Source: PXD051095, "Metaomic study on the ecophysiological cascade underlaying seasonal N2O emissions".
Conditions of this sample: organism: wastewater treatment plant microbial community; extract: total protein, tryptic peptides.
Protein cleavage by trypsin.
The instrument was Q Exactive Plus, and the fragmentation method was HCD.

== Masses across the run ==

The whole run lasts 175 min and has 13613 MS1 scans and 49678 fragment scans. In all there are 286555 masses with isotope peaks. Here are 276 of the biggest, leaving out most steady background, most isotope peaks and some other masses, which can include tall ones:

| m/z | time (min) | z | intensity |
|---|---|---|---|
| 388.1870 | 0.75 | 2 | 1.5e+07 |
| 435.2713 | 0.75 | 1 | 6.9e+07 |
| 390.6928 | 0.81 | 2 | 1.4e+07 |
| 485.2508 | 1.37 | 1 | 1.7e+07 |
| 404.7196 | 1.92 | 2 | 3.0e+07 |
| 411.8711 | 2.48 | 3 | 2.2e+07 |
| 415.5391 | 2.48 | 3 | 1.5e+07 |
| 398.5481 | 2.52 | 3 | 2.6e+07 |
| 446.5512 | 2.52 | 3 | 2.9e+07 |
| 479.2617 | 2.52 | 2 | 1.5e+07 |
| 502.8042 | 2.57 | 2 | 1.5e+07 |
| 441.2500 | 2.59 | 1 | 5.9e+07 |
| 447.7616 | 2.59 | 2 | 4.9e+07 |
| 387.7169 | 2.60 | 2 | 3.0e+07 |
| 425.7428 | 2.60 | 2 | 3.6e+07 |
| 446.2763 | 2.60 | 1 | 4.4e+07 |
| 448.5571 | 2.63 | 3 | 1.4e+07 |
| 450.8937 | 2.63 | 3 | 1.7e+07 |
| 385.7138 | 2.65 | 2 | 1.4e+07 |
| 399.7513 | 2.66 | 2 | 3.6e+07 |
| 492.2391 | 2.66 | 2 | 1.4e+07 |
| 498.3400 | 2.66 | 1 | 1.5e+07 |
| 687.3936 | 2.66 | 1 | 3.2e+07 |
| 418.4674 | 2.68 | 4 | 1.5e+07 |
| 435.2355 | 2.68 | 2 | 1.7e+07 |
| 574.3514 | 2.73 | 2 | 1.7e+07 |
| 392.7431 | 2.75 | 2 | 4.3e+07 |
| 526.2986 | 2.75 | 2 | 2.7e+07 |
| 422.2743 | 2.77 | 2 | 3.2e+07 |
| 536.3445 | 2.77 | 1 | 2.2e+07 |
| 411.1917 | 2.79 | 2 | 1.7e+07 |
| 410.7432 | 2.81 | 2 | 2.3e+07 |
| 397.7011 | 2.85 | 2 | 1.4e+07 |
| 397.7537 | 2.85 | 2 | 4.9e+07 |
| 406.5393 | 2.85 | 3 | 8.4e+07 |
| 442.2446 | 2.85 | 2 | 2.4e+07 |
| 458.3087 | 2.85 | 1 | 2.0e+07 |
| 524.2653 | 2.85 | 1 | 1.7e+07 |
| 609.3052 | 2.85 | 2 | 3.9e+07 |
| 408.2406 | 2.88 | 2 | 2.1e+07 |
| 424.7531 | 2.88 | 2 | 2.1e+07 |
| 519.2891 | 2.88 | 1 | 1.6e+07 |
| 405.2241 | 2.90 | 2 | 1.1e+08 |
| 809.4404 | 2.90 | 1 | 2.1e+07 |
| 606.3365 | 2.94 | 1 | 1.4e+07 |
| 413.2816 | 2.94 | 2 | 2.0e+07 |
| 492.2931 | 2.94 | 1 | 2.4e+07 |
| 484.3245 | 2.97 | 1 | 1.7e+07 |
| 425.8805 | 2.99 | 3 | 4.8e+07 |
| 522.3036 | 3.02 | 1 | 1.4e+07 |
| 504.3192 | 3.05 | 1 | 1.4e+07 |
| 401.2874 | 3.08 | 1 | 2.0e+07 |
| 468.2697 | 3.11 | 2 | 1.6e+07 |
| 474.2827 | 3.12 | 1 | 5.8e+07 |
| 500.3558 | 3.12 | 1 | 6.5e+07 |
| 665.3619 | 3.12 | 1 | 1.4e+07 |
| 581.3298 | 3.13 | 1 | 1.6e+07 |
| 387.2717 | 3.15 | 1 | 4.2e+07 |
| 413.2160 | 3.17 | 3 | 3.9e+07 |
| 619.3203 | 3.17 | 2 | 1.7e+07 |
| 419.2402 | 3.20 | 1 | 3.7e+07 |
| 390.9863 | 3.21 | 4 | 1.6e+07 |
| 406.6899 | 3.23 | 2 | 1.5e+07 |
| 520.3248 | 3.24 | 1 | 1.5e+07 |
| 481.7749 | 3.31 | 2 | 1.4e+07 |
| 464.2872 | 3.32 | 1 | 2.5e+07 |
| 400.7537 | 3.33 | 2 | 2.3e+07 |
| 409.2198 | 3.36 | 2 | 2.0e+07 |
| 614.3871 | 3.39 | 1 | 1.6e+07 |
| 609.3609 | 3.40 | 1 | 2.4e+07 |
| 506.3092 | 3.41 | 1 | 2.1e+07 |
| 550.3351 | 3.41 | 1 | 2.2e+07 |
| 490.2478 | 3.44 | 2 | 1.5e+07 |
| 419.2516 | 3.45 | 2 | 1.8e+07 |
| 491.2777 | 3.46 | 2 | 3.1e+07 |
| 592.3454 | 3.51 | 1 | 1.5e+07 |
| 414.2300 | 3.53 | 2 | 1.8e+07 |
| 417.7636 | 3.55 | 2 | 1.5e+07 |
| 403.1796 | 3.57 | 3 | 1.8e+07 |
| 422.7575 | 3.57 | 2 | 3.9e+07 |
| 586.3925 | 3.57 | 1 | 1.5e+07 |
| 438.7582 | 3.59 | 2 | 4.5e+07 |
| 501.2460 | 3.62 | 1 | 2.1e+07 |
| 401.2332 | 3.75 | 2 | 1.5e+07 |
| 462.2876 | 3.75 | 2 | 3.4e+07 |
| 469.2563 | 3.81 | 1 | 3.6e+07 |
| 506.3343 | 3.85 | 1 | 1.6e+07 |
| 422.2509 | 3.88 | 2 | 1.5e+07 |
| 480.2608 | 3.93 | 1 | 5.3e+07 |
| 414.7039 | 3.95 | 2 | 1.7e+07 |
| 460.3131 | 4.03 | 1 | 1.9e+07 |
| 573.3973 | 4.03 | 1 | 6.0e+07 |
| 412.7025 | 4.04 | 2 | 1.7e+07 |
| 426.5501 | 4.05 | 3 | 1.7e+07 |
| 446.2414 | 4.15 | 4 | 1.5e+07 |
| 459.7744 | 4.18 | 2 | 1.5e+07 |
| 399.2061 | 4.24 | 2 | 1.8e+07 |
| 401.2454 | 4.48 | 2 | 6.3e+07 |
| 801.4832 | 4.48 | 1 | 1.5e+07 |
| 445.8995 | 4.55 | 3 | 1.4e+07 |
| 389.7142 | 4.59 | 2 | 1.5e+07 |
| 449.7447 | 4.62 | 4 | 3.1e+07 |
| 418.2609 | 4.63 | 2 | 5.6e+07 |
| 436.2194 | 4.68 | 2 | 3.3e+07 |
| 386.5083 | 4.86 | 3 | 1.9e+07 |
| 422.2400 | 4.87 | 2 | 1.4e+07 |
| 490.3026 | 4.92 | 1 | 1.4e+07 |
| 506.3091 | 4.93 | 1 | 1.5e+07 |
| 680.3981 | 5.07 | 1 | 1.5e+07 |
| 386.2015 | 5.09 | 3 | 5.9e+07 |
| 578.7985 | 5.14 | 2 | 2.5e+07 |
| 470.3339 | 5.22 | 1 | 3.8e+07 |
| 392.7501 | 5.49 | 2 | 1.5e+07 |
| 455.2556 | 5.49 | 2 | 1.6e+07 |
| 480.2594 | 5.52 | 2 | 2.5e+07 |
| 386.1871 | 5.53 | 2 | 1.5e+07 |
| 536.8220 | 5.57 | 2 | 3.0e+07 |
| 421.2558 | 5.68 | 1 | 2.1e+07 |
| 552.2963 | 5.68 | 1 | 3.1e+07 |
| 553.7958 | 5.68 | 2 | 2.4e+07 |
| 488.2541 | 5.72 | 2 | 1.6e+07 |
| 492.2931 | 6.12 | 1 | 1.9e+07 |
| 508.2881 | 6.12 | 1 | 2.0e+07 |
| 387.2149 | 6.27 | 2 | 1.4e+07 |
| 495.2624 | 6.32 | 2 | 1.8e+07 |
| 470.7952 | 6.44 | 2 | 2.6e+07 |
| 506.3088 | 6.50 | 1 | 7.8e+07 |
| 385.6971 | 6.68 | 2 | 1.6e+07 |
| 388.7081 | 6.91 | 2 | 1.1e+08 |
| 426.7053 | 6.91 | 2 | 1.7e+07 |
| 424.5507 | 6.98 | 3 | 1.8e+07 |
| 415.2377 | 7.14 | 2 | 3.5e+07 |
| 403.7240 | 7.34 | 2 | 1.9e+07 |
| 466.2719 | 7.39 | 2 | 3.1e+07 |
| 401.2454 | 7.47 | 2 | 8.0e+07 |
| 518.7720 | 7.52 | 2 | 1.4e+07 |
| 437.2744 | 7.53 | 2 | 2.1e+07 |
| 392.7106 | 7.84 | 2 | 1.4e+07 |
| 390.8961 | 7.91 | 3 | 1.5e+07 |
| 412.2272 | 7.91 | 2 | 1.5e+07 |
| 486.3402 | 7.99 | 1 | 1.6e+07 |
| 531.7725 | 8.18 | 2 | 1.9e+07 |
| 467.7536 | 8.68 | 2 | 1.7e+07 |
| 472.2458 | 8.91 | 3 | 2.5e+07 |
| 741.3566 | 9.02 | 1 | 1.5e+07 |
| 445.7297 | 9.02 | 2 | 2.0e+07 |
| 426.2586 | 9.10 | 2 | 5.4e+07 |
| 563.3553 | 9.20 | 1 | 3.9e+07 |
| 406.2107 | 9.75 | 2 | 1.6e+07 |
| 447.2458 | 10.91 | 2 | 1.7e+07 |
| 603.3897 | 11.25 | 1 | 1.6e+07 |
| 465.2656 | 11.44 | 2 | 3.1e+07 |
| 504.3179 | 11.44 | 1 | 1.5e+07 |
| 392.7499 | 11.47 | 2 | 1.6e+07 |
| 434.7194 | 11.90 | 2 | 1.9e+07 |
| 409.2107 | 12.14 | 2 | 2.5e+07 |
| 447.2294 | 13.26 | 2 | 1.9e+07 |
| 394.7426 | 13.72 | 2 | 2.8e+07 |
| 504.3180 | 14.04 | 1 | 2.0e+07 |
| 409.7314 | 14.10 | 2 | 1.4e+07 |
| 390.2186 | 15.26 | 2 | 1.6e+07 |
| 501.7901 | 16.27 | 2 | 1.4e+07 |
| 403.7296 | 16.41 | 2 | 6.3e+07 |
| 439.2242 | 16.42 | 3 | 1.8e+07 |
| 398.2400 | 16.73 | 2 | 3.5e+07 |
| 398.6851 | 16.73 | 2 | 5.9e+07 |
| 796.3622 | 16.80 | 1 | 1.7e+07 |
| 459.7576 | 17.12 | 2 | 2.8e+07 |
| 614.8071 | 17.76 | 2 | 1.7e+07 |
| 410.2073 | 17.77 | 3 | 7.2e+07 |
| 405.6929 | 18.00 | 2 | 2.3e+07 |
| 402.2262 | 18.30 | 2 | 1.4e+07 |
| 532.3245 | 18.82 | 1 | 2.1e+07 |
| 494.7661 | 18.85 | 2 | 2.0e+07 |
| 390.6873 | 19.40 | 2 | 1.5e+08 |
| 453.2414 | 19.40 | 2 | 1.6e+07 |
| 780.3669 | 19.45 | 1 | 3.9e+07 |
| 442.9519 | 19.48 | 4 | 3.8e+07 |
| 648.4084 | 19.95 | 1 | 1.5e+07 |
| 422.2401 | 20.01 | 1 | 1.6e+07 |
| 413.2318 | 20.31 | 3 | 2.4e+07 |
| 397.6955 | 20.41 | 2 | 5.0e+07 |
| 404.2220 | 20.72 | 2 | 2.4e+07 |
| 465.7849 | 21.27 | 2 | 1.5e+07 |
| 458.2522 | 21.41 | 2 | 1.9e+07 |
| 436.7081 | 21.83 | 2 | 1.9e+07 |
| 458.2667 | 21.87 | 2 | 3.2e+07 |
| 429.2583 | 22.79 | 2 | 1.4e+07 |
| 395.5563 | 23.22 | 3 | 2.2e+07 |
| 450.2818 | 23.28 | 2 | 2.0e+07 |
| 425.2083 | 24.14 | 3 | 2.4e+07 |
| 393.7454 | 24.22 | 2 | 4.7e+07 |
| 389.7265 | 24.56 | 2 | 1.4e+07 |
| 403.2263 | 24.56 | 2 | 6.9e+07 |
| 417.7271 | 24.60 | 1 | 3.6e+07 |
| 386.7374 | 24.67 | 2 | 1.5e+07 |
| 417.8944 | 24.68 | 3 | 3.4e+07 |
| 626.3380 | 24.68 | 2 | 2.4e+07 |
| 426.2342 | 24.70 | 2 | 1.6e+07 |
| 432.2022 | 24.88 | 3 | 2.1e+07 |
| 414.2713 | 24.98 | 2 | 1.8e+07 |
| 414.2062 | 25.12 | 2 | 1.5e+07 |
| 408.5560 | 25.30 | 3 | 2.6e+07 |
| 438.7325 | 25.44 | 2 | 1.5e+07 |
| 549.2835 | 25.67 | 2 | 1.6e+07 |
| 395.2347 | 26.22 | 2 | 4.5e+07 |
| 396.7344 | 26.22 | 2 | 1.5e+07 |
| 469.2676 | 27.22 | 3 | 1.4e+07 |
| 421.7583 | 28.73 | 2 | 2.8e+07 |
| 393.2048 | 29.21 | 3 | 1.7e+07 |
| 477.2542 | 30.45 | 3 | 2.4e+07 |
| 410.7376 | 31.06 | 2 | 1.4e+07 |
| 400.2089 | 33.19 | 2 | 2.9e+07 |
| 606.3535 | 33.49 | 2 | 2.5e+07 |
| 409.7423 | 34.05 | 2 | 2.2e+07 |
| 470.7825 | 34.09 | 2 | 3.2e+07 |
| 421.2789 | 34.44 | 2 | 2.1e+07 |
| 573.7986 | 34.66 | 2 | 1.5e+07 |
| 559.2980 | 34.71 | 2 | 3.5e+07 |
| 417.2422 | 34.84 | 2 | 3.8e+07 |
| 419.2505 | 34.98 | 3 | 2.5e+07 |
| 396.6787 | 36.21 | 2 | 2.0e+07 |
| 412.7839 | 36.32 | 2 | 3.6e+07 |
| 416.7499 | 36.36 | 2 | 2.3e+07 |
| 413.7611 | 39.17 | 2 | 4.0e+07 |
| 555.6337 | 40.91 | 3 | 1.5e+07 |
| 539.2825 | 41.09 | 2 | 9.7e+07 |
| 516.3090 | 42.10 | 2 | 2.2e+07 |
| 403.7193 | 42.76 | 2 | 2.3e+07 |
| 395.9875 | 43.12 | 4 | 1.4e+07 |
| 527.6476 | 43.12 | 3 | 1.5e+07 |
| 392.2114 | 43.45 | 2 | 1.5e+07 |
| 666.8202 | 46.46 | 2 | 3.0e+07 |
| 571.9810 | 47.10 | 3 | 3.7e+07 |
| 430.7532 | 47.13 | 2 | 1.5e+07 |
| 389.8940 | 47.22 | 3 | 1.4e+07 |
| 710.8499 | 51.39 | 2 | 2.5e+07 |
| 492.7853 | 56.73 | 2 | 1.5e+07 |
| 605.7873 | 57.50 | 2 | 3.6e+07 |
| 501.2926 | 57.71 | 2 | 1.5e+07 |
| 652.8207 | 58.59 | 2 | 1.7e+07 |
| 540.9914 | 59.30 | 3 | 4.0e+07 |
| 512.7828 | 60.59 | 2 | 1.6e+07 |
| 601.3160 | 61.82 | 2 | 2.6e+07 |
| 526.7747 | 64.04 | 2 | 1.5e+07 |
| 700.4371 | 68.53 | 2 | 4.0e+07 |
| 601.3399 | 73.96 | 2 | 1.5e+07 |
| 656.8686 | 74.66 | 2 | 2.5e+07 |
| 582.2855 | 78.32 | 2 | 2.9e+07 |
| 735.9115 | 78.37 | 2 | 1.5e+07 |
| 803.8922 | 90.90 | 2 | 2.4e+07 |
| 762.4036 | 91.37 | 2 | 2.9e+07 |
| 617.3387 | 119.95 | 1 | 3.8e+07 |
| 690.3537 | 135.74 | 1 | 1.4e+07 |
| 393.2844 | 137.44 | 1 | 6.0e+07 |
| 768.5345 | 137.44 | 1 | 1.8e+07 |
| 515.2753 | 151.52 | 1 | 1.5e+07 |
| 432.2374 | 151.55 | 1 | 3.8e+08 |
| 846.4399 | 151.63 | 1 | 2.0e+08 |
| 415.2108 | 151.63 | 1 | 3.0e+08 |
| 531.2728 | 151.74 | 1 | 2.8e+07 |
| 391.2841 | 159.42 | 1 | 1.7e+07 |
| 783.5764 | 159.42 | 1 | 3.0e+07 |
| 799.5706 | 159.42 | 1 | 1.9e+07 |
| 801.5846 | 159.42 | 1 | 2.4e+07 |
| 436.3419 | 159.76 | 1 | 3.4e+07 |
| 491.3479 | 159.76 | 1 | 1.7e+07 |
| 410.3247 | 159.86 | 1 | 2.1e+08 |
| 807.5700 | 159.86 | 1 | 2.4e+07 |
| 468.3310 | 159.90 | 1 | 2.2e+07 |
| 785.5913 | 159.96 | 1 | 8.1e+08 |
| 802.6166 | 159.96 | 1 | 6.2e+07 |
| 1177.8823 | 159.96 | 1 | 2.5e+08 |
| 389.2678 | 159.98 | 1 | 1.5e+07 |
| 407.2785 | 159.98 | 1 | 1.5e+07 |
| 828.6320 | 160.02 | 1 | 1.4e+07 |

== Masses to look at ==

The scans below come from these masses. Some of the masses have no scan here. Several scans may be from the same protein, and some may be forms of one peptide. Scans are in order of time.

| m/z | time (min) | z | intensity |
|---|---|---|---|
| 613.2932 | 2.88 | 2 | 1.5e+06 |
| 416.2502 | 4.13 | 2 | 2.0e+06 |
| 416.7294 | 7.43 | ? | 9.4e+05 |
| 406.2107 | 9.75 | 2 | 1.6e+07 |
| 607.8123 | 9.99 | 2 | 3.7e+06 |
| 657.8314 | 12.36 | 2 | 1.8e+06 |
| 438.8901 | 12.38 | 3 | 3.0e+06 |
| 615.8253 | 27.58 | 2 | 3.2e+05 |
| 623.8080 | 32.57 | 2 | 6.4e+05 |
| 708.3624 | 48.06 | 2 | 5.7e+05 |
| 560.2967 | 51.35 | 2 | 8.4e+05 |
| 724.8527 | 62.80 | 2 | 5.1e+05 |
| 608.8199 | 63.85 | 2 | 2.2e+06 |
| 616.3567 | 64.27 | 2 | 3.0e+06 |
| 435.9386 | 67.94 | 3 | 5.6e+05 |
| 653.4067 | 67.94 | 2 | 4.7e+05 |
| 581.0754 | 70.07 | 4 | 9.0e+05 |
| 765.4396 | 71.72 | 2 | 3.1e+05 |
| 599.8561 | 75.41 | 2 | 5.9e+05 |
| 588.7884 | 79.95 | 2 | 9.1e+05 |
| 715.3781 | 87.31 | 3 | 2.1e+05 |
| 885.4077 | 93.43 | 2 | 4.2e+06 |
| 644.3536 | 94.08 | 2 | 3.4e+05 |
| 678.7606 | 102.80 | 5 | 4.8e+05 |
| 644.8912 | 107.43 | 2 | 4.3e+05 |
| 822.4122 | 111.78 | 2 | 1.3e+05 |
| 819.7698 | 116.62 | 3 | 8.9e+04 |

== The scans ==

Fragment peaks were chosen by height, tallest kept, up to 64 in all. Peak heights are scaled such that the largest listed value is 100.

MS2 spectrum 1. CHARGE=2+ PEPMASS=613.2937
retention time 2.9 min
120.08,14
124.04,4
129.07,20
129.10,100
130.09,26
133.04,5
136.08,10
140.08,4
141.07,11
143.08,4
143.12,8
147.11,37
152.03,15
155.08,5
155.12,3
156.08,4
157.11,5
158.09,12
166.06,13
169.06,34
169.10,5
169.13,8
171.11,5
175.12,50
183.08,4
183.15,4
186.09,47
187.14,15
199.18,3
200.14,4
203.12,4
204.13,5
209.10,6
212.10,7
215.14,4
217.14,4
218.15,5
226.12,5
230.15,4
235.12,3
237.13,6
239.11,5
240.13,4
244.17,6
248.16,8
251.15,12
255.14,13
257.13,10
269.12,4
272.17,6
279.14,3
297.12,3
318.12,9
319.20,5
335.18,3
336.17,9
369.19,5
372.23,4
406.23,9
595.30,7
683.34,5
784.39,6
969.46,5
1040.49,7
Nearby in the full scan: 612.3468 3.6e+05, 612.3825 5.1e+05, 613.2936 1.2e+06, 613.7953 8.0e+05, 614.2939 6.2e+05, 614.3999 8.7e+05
Interpreted peaks: {"147.11": "y1", "218.15": "y2", "319.20": "y3", "406.23": "y4", "683.34": "y6", "784.39": "y7", "969.46": "y9", "1040.49": "y10", "186.09": "b2", "257.13": "b3", "129.10": "y1-18", "130.09": "y1-17", "200.14": "y2-18", "169.06": "b2-17", "239.11": "b3-18", "297.12": "b4-17", "158.09": "a2", "136.08": "imm Y"}
Top hit: GQAGQTNYSTAK, likely

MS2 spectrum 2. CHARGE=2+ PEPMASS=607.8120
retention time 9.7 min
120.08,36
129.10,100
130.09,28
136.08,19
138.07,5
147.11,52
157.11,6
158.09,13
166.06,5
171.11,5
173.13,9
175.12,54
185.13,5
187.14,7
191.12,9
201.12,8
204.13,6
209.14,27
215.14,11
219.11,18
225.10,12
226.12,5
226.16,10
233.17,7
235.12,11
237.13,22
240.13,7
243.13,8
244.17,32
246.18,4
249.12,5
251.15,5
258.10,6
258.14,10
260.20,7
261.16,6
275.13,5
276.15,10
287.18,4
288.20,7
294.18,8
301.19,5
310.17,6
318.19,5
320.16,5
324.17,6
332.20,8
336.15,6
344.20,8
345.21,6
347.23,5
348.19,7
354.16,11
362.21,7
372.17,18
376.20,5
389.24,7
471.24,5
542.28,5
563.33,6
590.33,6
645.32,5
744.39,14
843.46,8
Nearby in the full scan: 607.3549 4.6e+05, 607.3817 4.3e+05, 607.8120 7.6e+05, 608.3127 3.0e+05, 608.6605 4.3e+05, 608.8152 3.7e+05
Interpreted peaks: {"147.11": "y1", "244.17": "y2", "345.21": "y3", "645.32": "y6", "744.39": "y7", "843.46": "y8", "372.17": "b3", "471.24": "b4", "129.10": "y1-18", "130.09": "y1-17", "226.16": "y2-18", "354.16": "b3-18", "324.17": "int SHV", "120.08": "imm F"}
Top hit: FSHVVANDTPK, near certain
Source protein: C4-dicarboxylate ABC transporter (CRU78_18980, A0A6A7RY35, Candidatus Accumulibacter)

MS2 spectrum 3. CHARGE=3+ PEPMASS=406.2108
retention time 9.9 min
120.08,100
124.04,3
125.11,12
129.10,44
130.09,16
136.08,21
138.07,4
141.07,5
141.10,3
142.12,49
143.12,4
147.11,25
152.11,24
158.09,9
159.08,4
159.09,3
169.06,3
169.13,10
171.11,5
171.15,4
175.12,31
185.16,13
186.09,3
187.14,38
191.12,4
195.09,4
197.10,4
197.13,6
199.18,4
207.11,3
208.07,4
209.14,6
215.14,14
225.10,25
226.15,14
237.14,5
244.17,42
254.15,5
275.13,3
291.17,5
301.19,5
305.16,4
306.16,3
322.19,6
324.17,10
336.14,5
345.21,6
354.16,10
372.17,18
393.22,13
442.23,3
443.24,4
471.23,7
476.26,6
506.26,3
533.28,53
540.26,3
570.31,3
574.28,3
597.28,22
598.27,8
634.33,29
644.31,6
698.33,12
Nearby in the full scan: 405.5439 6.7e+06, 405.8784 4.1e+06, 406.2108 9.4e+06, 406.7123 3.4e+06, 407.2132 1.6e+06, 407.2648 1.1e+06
Interpreted peaks: {"147.11": "y1", "244.17": "y2", "345.21": "y3", "574.28": "y5", "372.17": "b3", "471.23": "b4", "129.10": "y1-18", "130.09": "y1-17", "226.15": "y2-18", "442.23": "y4-18", "354.16": "b3-18", "207.11": "a2", "443.24": "a4", "306.16": "int SHV-18", "324.17": "int SHV", "120.08": "imm F"}
Top hit: FSHVVANDTPK as its M+2 isotope, near certain
Source protein: C4-dicarboxylate ABC transporter (CRU78_18980, A0A6A7RY35, Candidatus Accumulibacter)

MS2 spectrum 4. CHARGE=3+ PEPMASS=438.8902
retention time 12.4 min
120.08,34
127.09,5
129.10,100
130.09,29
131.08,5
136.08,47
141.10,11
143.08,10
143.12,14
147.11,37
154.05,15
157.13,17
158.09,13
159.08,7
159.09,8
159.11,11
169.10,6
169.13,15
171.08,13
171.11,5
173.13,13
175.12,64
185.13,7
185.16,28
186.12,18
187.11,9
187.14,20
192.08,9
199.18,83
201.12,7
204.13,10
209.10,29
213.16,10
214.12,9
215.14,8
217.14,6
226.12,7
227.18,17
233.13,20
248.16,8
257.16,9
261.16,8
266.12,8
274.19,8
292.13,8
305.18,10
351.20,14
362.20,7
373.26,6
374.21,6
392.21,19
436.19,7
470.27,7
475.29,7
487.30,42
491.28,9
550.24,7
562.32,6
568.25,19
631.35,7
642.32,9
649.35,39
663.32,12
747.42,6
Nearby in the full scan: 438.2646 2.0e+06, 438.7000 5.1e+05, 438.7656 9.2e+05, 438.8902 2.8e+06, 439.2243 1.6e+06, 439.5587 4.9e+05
Interpreted peaks: {"175.12": "y1", "274.19": "y2", "373.26": "y3", "487.30": "y4", "747.42": "y6", "374.21": "y6^2+", "209.10": "b2", "266.12": "b3", "568.25": "b6", "158.09": "y1-17", "257.16": "y2-17", "470.27": "y4-17", "436.19": "b5-18", "550.24": "b6-18", "136.08": "imm Y"}
Top hit: AHGSTNPYNVVR, near certain
Source protein: Small ribosomal subunit protein uS5 (rpsE, A0A6A7RX52, Candidatus Accumulibacter)

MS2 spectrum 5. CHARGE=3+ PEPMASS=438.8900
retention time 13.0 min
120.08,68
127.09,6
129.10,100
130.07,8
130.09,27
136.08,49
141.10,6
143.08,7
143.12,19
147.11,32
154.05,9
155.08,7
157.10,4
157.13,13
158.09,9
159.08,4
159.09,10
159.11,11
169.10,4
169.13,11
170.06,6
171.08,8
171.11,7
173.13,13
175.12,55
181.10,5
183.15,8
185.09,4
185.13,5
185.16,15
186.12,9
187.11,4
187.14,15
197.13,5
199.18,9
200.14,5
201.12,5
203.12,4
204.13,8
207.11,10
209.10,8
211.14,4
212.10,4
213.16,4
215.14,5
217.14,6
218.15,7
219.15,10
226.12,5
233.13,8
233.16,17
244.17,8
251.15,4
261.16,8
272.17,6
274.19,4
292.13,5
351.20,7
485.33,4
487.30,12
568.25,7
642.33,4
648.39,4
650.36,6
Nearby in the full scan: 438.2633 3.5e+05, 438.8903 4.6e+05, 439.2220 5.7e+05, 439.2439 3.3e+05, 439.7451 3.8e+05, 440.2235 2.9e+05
Same precursor as scan 4. Recurring here: scan 4's b2, b6, y1, y2 and y4.
Interpreted peaks: {"175.12": "y1", "274.19": "y2", "487.30": "y4", "650.36": "y5", "209.10": "b2", "568.25": "b6", "158.09": "y1-17", "136.08": "imm Y"}
Top hit: AHGSTNPYNVVR, near certain
Source protein: Small ribosomal subunit protein uS5 (rpsE, A0A6A7RX52, Candidatus Accumulibacter)

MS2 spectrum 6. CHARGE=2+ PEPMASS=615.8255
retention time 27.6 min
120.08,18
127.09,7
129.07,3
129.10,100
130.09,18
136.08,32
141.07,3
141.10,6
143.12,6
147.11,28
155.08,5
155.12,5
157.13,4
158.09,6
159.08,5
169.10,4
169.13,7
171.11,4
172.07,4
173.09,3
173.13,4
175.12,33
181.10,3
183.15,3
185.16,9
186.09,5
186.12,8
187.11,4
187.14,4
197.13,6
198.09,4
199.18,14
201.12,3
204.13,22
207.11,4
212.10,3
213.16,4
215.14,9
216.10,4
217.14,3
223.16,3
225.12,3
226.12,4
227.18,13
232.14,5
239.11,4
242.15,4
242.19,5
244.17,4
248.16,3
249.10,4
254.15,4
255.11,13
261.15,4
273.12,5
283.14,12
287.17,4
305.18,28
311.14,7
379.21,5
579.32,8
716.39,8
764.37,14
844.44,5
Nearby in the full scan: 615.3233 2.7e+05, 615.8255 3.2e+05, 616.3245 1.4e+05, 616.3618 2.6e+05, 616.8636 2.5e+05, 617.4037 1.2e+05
Interpreted peaks: {"175.12": "y1", "232.14": "y2", "379.21": "y3", "579.32": "y5", "716.39": "y6", "844.44": "y7", "172.07": "b2", "273.12": "b3", "158.09": "y1-17", "255.11": "b3-18", "120.08": "imm F"}
Top hit: NGTLQHTVFGR as its M+1 isotope, near certain
Source protein: Small ribosomal subunit protein uS5 (rpsE, A0A6A7RX52, Candidatus Accumulibacter)

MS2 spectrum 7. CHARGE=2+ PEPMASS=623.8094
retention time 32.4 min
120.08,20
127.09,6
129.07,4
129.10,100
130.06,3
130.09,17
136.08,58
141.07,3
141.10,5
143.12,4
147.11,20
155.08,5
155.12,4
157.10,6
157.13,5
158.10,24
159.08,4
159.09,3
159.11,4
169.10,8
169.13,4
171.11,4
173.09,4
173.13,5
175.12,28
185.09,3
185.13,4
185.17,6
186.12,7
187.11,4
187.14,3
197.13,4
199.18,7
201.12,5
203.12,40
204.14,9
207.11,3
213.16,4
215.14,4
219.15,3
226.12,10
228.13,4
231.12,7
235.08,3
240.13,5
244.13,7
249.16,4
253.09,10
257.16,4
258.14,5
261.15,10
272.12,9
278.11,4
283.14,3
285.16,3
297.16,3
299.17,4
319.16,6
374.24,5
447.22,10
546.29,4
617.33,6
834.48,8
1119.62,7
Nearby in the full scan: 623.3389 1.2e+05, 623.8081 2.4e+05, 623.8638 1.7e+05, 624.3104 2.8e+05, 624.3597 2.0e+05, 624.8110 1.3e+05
Interpreted peaks: {"147.11": "y1", "204.14": "y2", "319.16": "y3", "447.22": "y5", "546.29": "y6", "617.33": "y7", "231.12": "b2", "129.10": "y1-18", "130.09": "y1-17", "186.12": "y2-18", "187.11": "y2-17", "203.12": "a2", "228.13": "int AVG", "272.12": "int VDG", "285.16": "int GVQ", "299.17": "int VQA"}
Top hit: MVDGVQAVGADGK, near certain
Source protein: Cation/acetate symporter ActP (actP_3, A0A080LY00, Candidatus Accumulibacter)

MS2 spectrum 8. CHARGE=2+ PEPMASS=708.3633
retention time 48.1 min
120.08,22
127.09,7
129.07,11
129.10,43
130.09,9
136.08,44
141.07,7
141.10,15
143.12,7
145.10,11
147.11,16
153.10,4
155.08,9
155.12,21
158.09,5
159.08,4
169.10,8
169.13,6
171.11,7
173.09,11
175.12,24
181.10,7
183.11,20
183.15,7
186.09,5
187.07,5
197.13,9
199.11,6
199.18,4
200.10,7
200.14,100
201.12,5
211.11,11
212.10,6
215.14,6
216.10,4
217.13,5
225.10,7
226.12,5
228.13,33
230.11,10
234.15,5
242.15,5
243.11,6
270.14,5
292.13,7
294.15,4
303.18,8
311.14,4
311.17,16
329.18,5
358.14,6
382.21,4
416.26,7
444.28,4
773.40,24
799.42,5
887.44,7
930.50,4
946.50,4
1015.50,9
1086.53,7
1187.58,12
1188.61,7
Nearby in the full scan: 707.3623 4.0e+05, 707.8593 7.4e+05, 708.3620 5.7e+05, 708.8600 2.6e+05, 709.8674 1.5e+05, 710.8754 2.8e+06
Interpreted peaks: {"175.12": "y1", "303.18": "y2", "416.26": "y3", "773.40": "y6", "887.44": "y7", "1015.50": "y9", "1187.58": "y11", "228.13": "b2", "329.18": "b3", "158.09": "y1-17", "211.11": "b2-17", "311.17": "b3-18", "382.21": "b4-18", "200.14": "a2", "200.10": "int AGA", "212.10": "int TAG-18", "230.11": "int TAG", "243.11": "int GAN", "358.14": "int PME"}
Top hit: NITAGANPMEIQR as its M+1 isotope, near certain
Source protein: Chaperonin GroEL (groL, A0ABM8R6N0, Nitrospira defluvii)

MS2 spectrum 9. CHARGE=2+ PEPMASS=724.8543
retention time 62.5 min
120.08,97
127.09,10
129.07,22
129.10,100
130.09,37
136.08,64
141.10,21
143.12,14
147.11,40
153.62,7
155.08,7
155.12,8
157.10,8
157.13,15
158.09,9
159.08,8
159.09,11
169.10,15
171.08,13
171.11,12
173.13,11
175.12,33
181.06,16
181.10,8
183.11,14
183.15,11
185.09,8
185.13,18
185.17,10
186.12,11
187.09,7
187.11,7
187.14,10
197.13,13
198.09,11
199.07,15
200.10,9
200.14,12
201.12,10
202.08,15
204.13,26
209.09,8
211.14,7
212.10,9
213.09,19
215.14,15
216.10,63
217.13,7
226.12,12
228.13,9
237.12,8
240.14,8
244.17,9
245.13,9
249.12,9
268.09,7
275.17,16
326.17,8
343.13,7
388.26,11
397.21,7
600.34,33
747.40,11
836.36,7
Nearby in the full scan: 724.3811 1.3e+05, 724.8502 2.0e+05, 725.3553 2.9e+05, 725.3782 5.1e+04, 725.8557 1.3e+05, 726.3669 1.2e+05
Interpreted peaks: {"147.11": "y1", "204.13": "y2", "275.17": "y3", "388.26": "y4", "600.34": "y6", "747.40": "y7", "216.10": "b2", "129.10": "y1-18", "130.09": "y1-17", "186.12": "y2-18", "187.11": "y2-17", "198.09": "b2-18", "199.07": "b2-17", "343.13": "b4-17", "326.17": "int PDL", "397.21": "int PDLA", "120.08": "imm F"}
Top hit: TNSGINDFPDLAGK, near certain
Source protein: Glutamate/aspartate periplasmic-binding protein (gltI_2, A0A080LTJ0, Candidatus Accumulibacter)

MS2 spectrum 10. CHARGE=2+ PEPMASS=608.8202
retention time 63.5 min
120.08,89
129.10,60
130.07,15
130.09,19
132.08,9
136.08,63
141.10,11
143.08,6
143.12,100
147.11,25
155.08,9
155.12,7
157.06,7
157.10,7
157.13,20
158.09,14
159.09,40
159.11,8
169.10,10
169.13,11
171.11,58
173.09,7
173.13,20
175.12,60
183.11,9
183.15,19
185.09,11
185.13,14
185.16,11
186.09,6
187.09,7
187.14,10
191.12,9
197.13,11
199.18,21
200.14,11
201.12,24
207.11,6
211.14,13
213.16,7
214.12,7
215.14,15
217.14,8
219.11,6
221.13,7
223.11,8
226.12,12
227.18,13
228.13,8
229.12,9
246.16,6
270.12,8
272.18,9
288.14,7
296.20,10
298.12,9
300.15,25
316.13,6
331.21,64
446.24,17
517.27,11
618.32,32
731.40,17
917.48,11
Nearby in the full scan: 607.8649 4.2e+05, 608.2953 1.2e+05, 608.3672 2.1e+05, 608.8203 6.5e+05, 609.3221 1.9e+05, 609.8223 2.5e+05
Interpreted peaks: {"175.12": "y1", "331.21": "y3", "446.24": "y4", "517.27": "y5", "618.32": "y6", "731.40": "y7", "917.48": "y8", "171.11": "b2", "300.15": "b3", "158.09": "y1-17", "143.12": "a2", "159.09": "imm W"}
Top hit: AVEWLTAN[Deamidated]GVR, near certain
Source protein: Methylmalonyl-CoA epimerase (ACCUM_0685, A0A5S4ETN7, Candidatus Accumulibacter)

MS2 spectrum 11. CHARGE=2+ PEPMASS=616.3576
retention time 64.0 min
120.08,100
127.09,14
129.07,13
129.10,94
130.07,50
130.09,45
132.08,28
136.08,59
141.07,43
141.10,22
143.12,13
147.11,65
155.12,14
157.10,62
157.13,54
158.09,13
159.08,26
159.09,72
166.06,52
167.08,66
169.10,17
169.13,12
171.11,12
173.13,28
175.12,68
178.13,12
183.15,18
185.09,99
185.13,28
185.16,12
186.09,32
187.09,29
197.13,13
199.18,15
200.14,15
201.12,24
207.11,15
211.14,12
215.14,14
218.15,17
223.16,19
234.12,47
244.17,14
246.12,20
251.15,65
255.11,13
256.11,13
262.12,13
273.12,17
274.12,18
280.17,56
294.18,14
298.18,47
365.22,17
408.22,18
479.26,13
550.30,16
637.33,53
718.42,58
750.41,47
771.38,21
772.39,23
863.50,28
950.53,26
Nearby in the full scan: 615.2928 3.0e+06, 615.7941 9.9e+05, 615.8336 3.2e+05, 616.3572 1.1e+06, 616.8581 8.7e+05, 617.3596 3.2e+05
Interpreted peaks: {"147.11": "y1", "218.15": "y2", "365.22": "y3", "479.26": "y4", "550.30": "y5", "637.33": "y6", "750.41": "y7", "863.50": "y8", "950.53": "y9", "185.13": "b2", "129.10": "y1-18", "130.09": "y1-17", "200.14": "y2-18", "201.12": "y2-17", "157.13": "a2", "255.11": "int SAN-18", "273.12": "int SAN", "280.17": "int PSI-18", "298.18": "int PSI", "120.08": "imm F"}
Top hit: IAPSILSANFAK, toss-up; alternatively LAPSILSANFAK, toss-up
I/L variants: identical fragment masses.
Source protein: Ribulose-phosphate 3-epimerase (rpe, A0A286A5V4, Nitrosomonas ureae)

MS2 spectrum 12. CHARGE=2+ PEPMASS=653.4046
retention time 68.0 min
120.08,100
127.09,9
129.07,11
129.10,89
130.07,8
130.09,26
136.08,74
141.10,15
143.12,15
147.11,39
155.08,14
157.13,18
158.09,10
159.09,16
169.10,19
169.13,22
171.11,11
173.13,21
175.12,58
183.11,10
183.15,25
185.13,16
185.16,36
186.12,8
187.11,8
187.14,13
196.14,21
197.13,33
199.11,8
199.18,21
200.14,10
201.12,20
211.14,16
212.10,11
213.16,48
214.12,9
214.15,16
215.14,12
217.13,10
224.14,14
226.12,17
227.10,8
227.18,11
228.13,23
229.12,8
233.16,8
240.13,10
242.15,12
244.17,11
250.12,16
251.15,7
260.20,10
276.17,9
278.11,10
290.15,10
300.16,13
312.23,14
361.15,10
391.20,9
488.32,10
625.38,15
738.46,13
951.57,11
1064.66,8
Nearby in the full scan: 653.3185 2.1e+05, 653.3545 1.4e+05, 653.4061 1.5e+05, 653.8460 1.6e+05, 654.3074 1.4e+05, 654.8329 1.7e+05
Interpreted peaks: {"175.12": "y1", "276.17": "y2", "488.32": "y4", "625.38": "y5", "738.46": "y6", "951.57": "y8", "1064.66": "y9", "242.15": "b2", "158.09": "y1-17", "224.14": "b2-18", "214.15": "a2"}
Top hit: QLLNVLHVITR, very likely
Source protein: Alpha-1,4 glucan phosphorylase (malP_2, A0A080LVW7, Candidatus Accumulibacter)

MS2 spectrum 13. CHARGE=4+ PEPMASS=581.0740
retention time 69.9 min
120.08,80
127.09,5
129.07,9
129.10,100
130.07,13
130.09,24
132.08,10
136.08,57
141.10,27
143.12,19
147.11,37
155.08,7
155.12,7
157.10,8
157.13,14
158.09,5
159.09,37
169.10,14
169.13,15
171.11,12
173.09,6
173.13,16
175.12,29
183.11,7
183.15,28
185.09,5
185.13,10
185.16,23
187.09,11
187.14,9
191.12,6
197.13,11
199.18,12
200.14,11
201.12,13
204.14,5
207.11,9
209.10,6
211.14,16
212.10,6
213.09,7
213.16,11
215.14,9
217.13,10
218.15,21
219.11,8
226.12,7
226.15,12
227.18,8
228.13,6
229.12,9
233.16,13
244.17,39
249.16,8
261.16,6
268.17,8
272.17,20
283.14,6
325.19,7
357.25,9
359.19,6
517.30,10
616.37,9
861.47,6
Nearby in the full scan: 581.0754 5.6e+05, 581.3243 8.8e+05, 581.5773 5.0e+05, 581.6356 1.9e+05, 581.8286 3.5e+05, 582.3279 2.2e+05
Interpreted peaks: {"147.11": "y1", "244.17": "y2", "357.25": "y3", "226.15": "b2", "129.10": "y1-18", "130.09": "y1-17", "159.09": "imm W"}
Top hit: KPAVHATPLNHVGLWIDDLPK, toss-up
Source protein: Methylmalonyl-CoA epimerase (ACCUM_0685, A0A5S4ETN7, Candidatus Accumulibacter), if the peptide is right

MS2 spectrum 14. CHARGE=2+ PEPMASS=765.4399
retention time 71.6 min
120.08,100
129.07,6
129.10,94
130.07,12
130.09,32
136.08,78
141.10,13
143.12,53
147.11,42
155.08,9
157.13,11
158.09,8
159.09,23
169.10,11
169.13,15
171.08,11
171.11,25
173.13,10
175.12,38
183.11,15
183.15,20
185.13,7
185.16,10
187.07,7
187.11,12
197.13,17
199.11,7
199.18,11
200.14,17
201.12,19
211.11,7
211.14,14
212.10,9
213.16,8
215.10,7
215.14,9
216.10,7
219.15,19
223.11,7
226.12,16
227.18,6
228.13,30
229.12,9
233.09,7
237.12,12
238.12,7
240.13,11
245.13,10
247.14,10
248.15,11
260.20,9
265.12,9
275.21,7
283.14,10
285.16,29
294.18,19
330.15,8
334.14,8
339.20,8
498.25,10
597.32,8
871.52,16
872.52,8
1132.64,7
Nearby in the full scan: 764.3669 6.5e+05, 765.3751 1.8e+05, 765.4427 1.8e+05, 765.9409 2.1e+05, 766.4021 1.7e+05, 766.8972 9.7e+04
Interpreted peaks: {"147.11": "y1", "275.21": "y2", "871.52": "y8", "1132.64": "y10", "171.11": "b2", "285.16": "b3", "129.10": "y1-18", "130.09": "y1-17", "143.12": "a2", "498.25": "int PLSEA", "597.32": "int PLSEAV", "120.08": "imm F"}
Top hit: GLNLNFPLSEAVKK, likely
Source protein: Glutamate/aspartate periplasmic-binding protein (gltI_2, A0A080LTJ0, Candidatus Accumulibacter), if the peptide is right

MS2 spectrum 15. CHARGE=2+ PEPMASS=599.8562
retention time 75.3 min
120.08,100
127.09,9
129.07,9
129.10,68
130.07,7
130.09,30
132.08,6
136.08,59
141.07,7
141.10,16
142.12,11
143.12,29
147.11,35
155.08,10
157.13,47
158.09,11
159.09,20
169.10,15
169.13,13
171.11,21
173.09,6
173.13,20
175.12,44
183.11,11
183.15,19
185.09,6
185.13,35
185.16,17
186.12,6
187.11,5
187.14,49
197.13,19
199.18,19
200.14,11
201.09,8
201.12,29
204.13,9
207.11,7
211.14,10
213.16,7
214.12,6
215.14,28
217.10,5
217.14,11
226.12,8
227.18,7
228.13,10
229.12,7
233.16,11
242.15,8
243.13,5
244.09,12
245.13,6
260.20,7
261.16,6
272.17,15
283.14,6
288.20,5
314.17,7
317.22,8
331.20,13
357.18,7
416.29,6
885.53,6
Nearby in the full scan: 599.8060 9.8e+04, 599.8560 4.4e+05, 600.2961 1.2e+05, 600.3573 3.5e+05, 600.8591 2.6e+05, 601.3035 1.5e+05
Interpreted peaks: {"147.11": "y1", "260.20": "y2", "317.22": "y3", "416.29": "y4", "185.13": "b2", "314.17": "b3", "129.10": "y1-18", "130.09": "y1-17", "157.13": "a2"}
Top hit: LAEIENIVGIK, near certain
Source protein: 4-hydroxy-tetrahydrodipicolinate synthase (dapA, A0A6A7RX70, Candidatus Accumulibacter)

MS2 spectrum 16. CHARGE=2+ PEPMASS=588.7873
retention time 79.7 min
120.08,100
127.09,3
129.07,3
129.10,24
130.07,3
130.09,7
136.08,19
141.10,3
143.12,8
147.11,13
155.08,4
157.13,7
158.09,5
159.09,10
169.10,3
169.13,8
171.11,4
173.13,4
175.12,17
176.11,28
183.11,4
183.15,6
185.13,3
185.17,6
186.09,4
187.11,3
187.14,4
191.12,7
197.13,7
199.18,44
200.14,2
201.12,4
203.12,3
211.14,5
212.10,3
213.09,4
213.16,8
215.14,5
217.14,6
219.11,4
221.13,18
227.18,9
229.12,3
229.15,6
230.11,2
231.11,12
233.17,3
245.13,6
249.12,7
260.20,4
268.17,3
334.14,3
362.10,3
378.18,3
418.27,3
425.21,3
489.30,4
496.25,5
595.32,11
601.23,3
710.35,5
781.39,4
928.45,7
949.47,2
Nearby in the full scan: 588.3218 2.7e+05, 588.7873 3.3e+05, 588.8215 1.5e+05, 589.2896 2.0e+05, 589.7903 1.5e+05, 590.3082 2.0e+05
Interpreted peaks: {"175.12": "y1", "425.21": "y3", "496.25": "y4", "595.32": "y5", "710.35": "y6", "781.39": "y7", "928.45": "y8", "249.12": "b2", "158.09": "y1-17", "231.11": "b2-18", "378.18": "b3-18", "221.13": "a2", "143.12": "int VA-28", "171.11": "int VA", "191.12": "int FA-28", "219.11": "int FA", "334.14": "int FAD", "120.08": "imm F", "136.08": "imm Y"}
Top hit: FTFADVASYR, near certain
Source protein: Cation/acetate symporter ActP (actP_3, A0A080LY00, Candidatus Accumulibacter)

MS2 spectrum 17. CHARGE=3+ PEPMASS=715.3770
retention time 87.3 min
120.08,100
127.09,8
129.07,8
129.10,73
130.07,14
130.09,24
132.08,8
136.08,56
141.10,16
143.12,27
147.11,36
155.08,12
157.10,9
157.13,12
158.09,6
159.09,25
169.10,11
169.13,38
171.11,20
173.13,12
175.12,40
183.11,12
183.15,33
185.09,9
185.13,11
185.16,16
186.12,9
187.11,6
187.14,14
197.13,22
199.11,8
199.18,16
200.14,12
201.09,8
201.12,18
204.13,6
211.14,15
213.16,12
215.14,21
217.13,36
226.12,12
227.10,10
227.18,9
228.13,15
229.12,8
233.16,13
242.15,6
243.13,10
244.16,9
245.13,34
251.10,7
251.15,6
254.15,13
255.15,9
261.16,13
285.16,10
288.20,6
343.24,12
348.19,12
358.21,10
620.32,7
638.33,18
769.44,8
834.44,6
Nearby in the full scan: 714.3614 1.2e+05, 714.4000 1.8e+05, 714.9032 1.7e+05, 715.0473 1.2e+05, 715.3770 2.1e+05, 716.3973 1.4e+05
Interpreted peaks: {"147.11": "y1", "204.13": "y2", "261.16": "y3", "348.19": "y4", "638.33": "b6", "834.44": "b8", "129.10": "y1-18", "130.09": "y1-17", "186.12": "y2-18", "187.11": "y2-17", "155.08": "b2-18", "620.32": "b6-18", "358.21": "int PFI", "120.08": "imm F", "136.08": "imm Y"}
Top hit: TAHTLNPVPFILYDNVSGGK as its M+1 isotope, toss-up
Source protein: phosphoglycerate mutase (2,3-diphosphoglycerate-independent) (CRU78_11010, A0A6A7RVQ8, Candidatus Accumulibacter), if the peptide is right

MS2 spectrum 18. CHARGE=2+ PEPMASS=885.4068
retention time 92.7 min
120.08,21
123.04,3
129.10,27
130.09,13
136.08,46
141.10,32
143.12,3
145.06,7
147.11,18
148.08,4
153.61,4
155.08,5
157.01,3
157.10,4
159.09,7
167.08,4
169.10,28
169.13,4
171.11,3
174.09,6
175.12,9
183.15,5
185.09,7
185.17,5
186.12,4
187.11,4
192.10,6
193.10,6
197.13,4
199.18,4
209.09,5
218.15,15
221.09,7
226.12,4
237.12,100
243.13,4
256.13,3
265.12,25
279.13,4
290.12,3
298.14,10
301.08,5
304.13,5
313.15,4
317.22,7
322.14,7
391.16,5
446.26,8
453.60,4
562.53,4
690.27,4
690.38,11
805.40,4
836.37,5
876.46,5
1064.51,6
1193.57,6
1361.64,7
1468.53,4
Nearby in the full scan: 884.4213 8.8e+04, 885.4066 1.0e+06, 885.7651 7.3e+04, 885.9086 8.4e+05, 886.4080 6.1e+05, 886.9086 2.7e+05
Interpreted peaks: {"147.11": "y1", "218.15": "y2", "317.22": "y3", "446.26": "y4", "690.38": "y6", "876.46": "y8", "1064.51": "y10", "1193.57": "y11", "1361.64": "y13", "265.12": "b2", "322.14": "b3", "129.10": "y1-18", "130.09": "y1-17", "304.13": "b3-18", "391.16": "b4-18", "237.12": "a2", "141.10": "int PA-28", "143.12": "int VA-28", "145.06": "int GS", "157.10": "int SP-28", "167.08": "int SP-18", "169.10": "int PA", "171.11": "int VA", "185.09": "int SP", "193.10": "int YG-28", "221.09": "int YG", "243.13": "int LE", "256.13": "int SPA", "298.14": "int PAE", "313.15": "int GSPA", "136.08": "imm Y"}
Top hit: TYGSPAEGMADMLEVAK, near certain
Source protein: a variant or close relative of Copper-containing nitrite reductase (SAMN05421510_10377, A0A1H9F0A7, Nitrosomonas ureae)

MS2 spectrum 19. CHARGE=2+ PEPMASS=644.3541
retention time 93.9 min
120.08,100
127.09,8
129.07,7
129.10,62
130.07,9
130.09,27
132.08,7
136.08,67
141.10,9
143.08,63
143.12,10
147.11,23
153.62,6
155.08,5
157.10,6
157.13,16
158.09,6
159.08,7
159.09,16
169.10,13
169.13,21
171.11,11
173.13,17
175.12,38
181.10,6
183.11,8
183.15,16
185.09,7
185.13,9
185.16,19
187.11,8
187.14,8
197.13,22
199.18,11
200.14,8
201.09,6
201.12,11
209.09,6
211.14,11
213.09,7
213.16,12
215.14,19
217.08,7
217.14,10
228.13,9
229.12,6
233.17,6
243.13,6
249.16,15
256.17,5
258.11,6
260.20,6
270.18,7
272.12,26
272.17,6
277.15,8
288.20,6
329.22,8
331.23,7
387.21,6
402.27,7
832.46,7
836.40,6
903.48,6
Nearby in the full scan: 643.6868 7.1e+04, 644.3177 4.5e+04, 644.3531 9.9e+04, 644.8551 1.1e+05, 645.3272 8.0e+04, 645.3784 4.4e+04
Interpreted peaks: {"147.11": "y1", "260.20": "y2", "331.23": "y3", "402.27": "y4", "832.46": "y8", "143.08": "b2", "272.12": "b3", "129.10": "y1-18", "130.09": "y1-17"}
Top hit: AAEIADAMIAALK, near certain
Source protein: phosphoglycerate mutase (2,3-diphosphoglycerate-independent) (CRU78_11010, A0A6A7RVQ8, Candidatus Accumulibacter)

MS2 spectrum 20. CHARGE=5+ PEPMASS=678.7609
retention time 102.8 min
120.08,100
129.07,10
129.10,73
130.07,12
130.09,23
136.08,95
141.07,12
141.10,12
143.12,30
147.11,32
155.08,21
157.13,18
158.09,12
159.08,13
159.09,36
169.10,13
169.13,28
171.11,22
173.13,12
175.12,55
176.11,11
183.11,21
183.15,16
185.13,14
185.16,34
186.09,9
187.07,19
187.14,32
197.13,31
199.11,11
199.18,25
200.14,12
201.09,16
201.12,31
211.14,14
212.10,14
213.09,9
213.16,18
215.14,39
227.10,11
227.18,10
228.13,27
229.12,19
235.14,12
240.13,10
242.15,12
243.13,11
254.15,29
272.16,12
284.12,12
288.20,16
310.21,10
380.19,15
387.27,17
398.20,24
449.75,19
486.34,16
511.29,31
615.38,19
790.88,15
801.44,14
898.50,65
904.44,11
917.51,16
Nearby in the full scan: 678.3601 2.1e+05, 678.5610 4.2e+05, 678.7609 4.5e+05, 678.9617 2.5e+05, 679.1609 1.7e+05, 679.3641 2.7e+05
Interpreted peaks: {"175.12": "y1", "288.20": "y2", "387.27": "y3", "486.34": "y4", "615.38": "y5", "801.44": "y7", "898.50": "y8", "449.75": "y8^2+", "790.88": "b16^2+", "904.44": "b19^2+", "158.09": "y1-17", "186.09": "int GGA", "228.13": "int LGG", "242.15": "int GAL", "254.15": "int GLT-18", "272.16": "int GLT", "284.12": "int PGE", "120.08": "imm F"}
Top hit: SSTLAHNVDFHAATGALGGAGLTLVQPGEEVVLR as its M+2 isotope, very likely
Source protein: Copper-containing nitrite reductase (SAMN05421510_10377, A0A1H9F0A7, Nitrosomonas ureae)

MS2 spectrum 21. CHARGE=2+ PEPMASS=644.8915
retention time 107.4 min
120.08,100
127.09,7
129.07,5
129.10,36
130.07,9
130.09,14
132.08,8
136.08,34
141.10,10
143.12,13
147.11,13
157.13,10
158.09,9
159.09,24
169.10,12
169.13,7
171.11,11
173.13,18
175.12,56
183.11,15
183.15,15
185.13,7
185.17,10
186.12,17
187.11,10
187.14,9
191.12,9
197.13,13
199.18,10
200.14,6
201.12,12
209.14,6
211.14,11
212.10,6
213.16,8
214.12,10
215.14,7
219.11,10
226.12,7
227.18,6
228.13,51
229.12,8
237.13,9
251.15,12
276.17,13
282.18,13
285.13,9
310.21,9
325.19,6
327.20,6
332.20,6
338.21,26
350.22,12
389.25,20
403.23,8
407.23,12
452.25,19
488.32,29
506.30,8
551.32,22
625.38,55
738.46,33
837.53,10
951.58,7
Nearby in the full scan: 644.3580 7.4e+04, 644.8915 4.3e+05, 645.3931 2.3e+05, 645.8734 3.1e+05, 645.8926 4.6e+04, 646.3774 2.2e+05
Against scan 12, this peptide measures about 17.03 Da lighter. The peaks in common include that scan's y1, y2, y4, y5, y6 and y8.
Interpreted peaks: {"175.12": "y1", "276.17": "y2", "389.25": "y3", "488.32": "y4", "625.38": "y5", "738.46": "y6", "837.53": "y7", "951.58": "y8", "338.21": "b3", "452.25": "b4", "551.32": "b5", "158.09": "y1-17", "197.13": "a2", "310.21": "a3", "327.20": "int LNV", "350.22": "int VLH"}
Top hit: [Gln->pyro-Glu]-QLLNVLHVITR, near certain
Source protein: Alpha-1,4 glucan phosphorylase (malP_2, A0A080LVW7, Candidatus Accumulibacter)

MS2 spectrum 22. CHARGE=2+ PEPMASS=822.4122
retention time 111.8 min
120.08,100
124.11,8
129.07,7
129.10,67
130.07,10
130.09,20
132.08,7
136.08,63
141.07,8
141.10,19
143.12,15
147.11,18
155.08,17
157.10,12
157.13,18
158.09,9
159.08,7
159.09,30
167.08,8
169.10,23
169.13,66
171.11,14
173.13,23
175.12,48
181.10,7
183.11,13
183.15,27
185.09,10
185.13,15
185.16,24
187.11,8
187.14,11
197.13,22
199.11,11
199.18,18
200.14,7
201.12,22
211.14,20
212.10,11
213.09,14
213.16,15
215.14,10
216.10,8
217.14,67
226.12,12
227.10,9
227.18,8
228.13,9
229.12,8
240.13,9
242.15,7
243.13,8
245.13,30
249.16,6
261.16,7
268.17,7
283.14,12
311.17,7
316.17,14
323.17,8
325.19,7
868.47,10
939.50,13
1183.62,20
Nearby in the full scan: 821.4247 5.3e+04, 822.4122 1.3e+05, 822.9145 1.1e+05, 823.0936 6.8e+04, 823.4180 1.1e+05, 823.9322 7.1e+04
Interpreted peaks: {"175.12": "y1", "868.47": "y7", "939.50": "y8", "1183.62": "y10", "245.13": "b2", "158.09": "y1-17", "217.14": "a2", "316.17": "int PFA", "120.08": "imm F"}
Top hit: IMTDPFAGQLTFFR, very likely
Source protein: Elongation factor G (fusA, D8PCU9, Nitrospira defluvii)

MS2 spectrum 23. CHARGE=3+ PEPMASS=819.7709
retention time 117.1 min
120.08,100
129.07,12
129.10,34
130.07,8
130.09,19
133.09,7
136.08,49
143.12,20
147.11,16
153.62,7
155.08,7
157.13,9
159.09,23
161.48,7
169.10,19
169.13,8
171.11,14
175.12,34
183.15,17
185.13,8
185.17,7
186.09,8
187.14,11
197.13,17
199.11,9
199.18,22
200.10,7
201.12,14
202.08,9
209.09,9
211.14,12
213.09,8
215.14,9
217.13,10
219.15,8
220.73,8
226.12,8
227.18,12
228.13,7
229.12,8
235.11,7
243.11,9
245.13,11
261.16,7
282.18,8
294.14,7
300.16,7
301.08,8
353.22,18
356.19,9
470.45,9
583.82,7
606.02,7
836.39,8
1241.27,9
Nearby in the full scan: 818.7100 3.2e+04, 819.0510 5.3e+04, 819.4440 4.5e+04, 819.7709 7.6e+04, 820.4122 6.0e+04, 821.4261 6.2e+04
Interpreted peaks: nothing assigned
Top hit: unknown

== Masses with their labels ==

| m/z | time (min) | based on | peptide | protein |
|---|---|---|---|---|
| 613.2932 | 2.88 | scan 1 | GQAGQTNYSTAK (uncertain) | - |
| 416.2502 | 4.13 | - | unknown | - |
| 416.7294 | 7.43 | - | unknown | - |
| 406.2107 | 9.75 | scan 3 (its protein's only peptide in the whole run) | FSHVVANDTPK as its M+2 isotope | C4-dicarboxylate ABC transporter (A0A6A7RY35) (rests on one peptide) |
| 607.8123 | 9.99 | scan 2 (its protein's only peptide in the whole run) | FSHVVANDTPK | C4-dicarboxylate ABC transporter (A0A6A7RY35) (rests on one peptide) |
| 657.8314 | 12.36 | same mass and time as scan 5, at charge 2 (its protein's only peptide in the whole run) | AHGSTNPYNVVR | rpsE (rests on one peptide) |
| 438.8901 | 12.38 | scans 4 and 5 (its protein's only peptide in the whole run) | AHGSTNPYNVVR | rpsE (rests on one peptide) |
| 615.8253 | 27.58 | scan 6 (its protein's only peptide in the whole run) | NGTLQHTVFGR as its M+1 isotope | rpsE (rests on one peptide) |
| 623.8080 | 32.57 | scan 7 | MVDGVQAVGADGK | Cation/acetate symporter ActP (A0A080LY00) |
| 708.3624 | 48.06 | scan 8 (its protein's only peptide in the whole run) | NITAGANPMEIQR as its M+1 isotope | groL (rests on one peptide) |
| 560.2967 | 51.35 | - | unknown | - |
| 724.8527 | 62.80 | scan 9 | TNSGINDFPDLAGK | Glutamate/aspartate periplasmic-binding protein (A0A080LTJ0) |
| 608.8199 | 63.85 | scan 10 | AVEWLTAN[Deamidated]GVR | Methylmalonyl-CoA epimerase (A0A5S4ETN7) |
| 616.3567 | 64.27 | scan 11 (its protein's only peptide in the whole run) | IAPSILSANFAK (I or L uncertain) | rpe (rests on one peptide) |
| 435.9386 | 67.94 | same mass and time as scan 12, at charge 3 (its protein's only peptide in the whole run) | QLLNVLHVITR | Alpha-1,4 glucan phosphorylase (A0A080LVW7) (rests on one peptide) |
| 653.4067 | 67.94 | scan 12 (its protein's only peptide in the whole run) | QLLNVLHVITR | Alpha-1,4 glucan phosphorylase (A0A080LVW7) (rests on one peptide) |
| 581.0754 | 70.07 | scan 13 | KPAVHATPLNHVGLWIDDLPK (uncertain) | Methylmalonyl-CoA epimerase (A0A5S4ETN7), if the peptide is right |
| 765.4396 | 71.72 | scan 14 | GLNLNFPLSEAVKK (uncertain) | Glutamate/aspartate periplasmic-binding protein (A0A080LTJ0), if the peptide is right |
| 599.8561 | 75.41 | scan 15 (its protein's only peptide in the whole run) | LAEIENIVGIK | dapA (rests on one peptide) |
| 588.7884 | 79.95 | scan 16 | FTFADVASYR | Cation/acetate symporter ActP (A0A080LY00) |
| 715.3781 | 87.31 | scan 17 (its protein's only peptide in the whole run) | TAHTLNPVPFILYDNVSGGK as its M+1 isotope (uncertain) | phosphoglycerate mutase (2,3-diphosphoglycerate-independent) (A0A6A7RVQ8), if the peptide is right (rests on one peptide) |
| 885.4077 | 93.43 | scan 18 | TYGSPAEGMADMLEVAK | a variant or close relative of Copper-containing nitrite reductase (A0A1H9F0A7) |
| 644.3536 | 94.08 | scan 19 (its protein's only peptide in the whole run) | AAEIADAMIAALK | phosphoglycerate mutase (2,3-diphosphoglycerate-independent) (A0A6A7RVQ8) (rests on one peptide) |
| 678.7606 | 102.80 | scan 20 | SSTLAHNVDFHAATGALGGAGLTLVQPGEEVVLR as its M+2 isotope | Copper-containing nitrite reductase (A0A1H9F0A7) |
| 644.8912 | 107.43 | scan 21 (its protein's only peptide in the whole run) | [Gln->pyro-Glu]-QLLNVLHVITR | Alpha-1,4 glucan phosphorylase (A0A080LVW7) (rests on one peptide) |
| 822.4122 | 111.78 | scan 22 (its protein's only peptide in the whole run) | IMTDPFAGQLTFFR | fusA (rests on one peptide) |
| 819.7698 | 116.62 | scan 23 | unknown | - |

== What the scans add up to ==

- Scans 4, 5 and 6: 2 peptides of Small ribosomal subunit protein uS5 (rpsE, A0A6A7RX52, Candidatus Accumulibacter). These scans cover residues 86-96 and 135-146 of its 174 residues.
- Scans 7 and 16: 2 peptides of Cation/acetate symporter ActP (actP_3, A0A080LY00, Candidatus Accumulibacter). These scans cover residues 80-89 and 284-296 of its 518 residues.
- Scans 18 and 20: 2 peptides of Copper-containing nitrite reductase (SAMN05421510_10377, A0A1H9F0A7, Nitrosomonas ureae) or of its close relatives.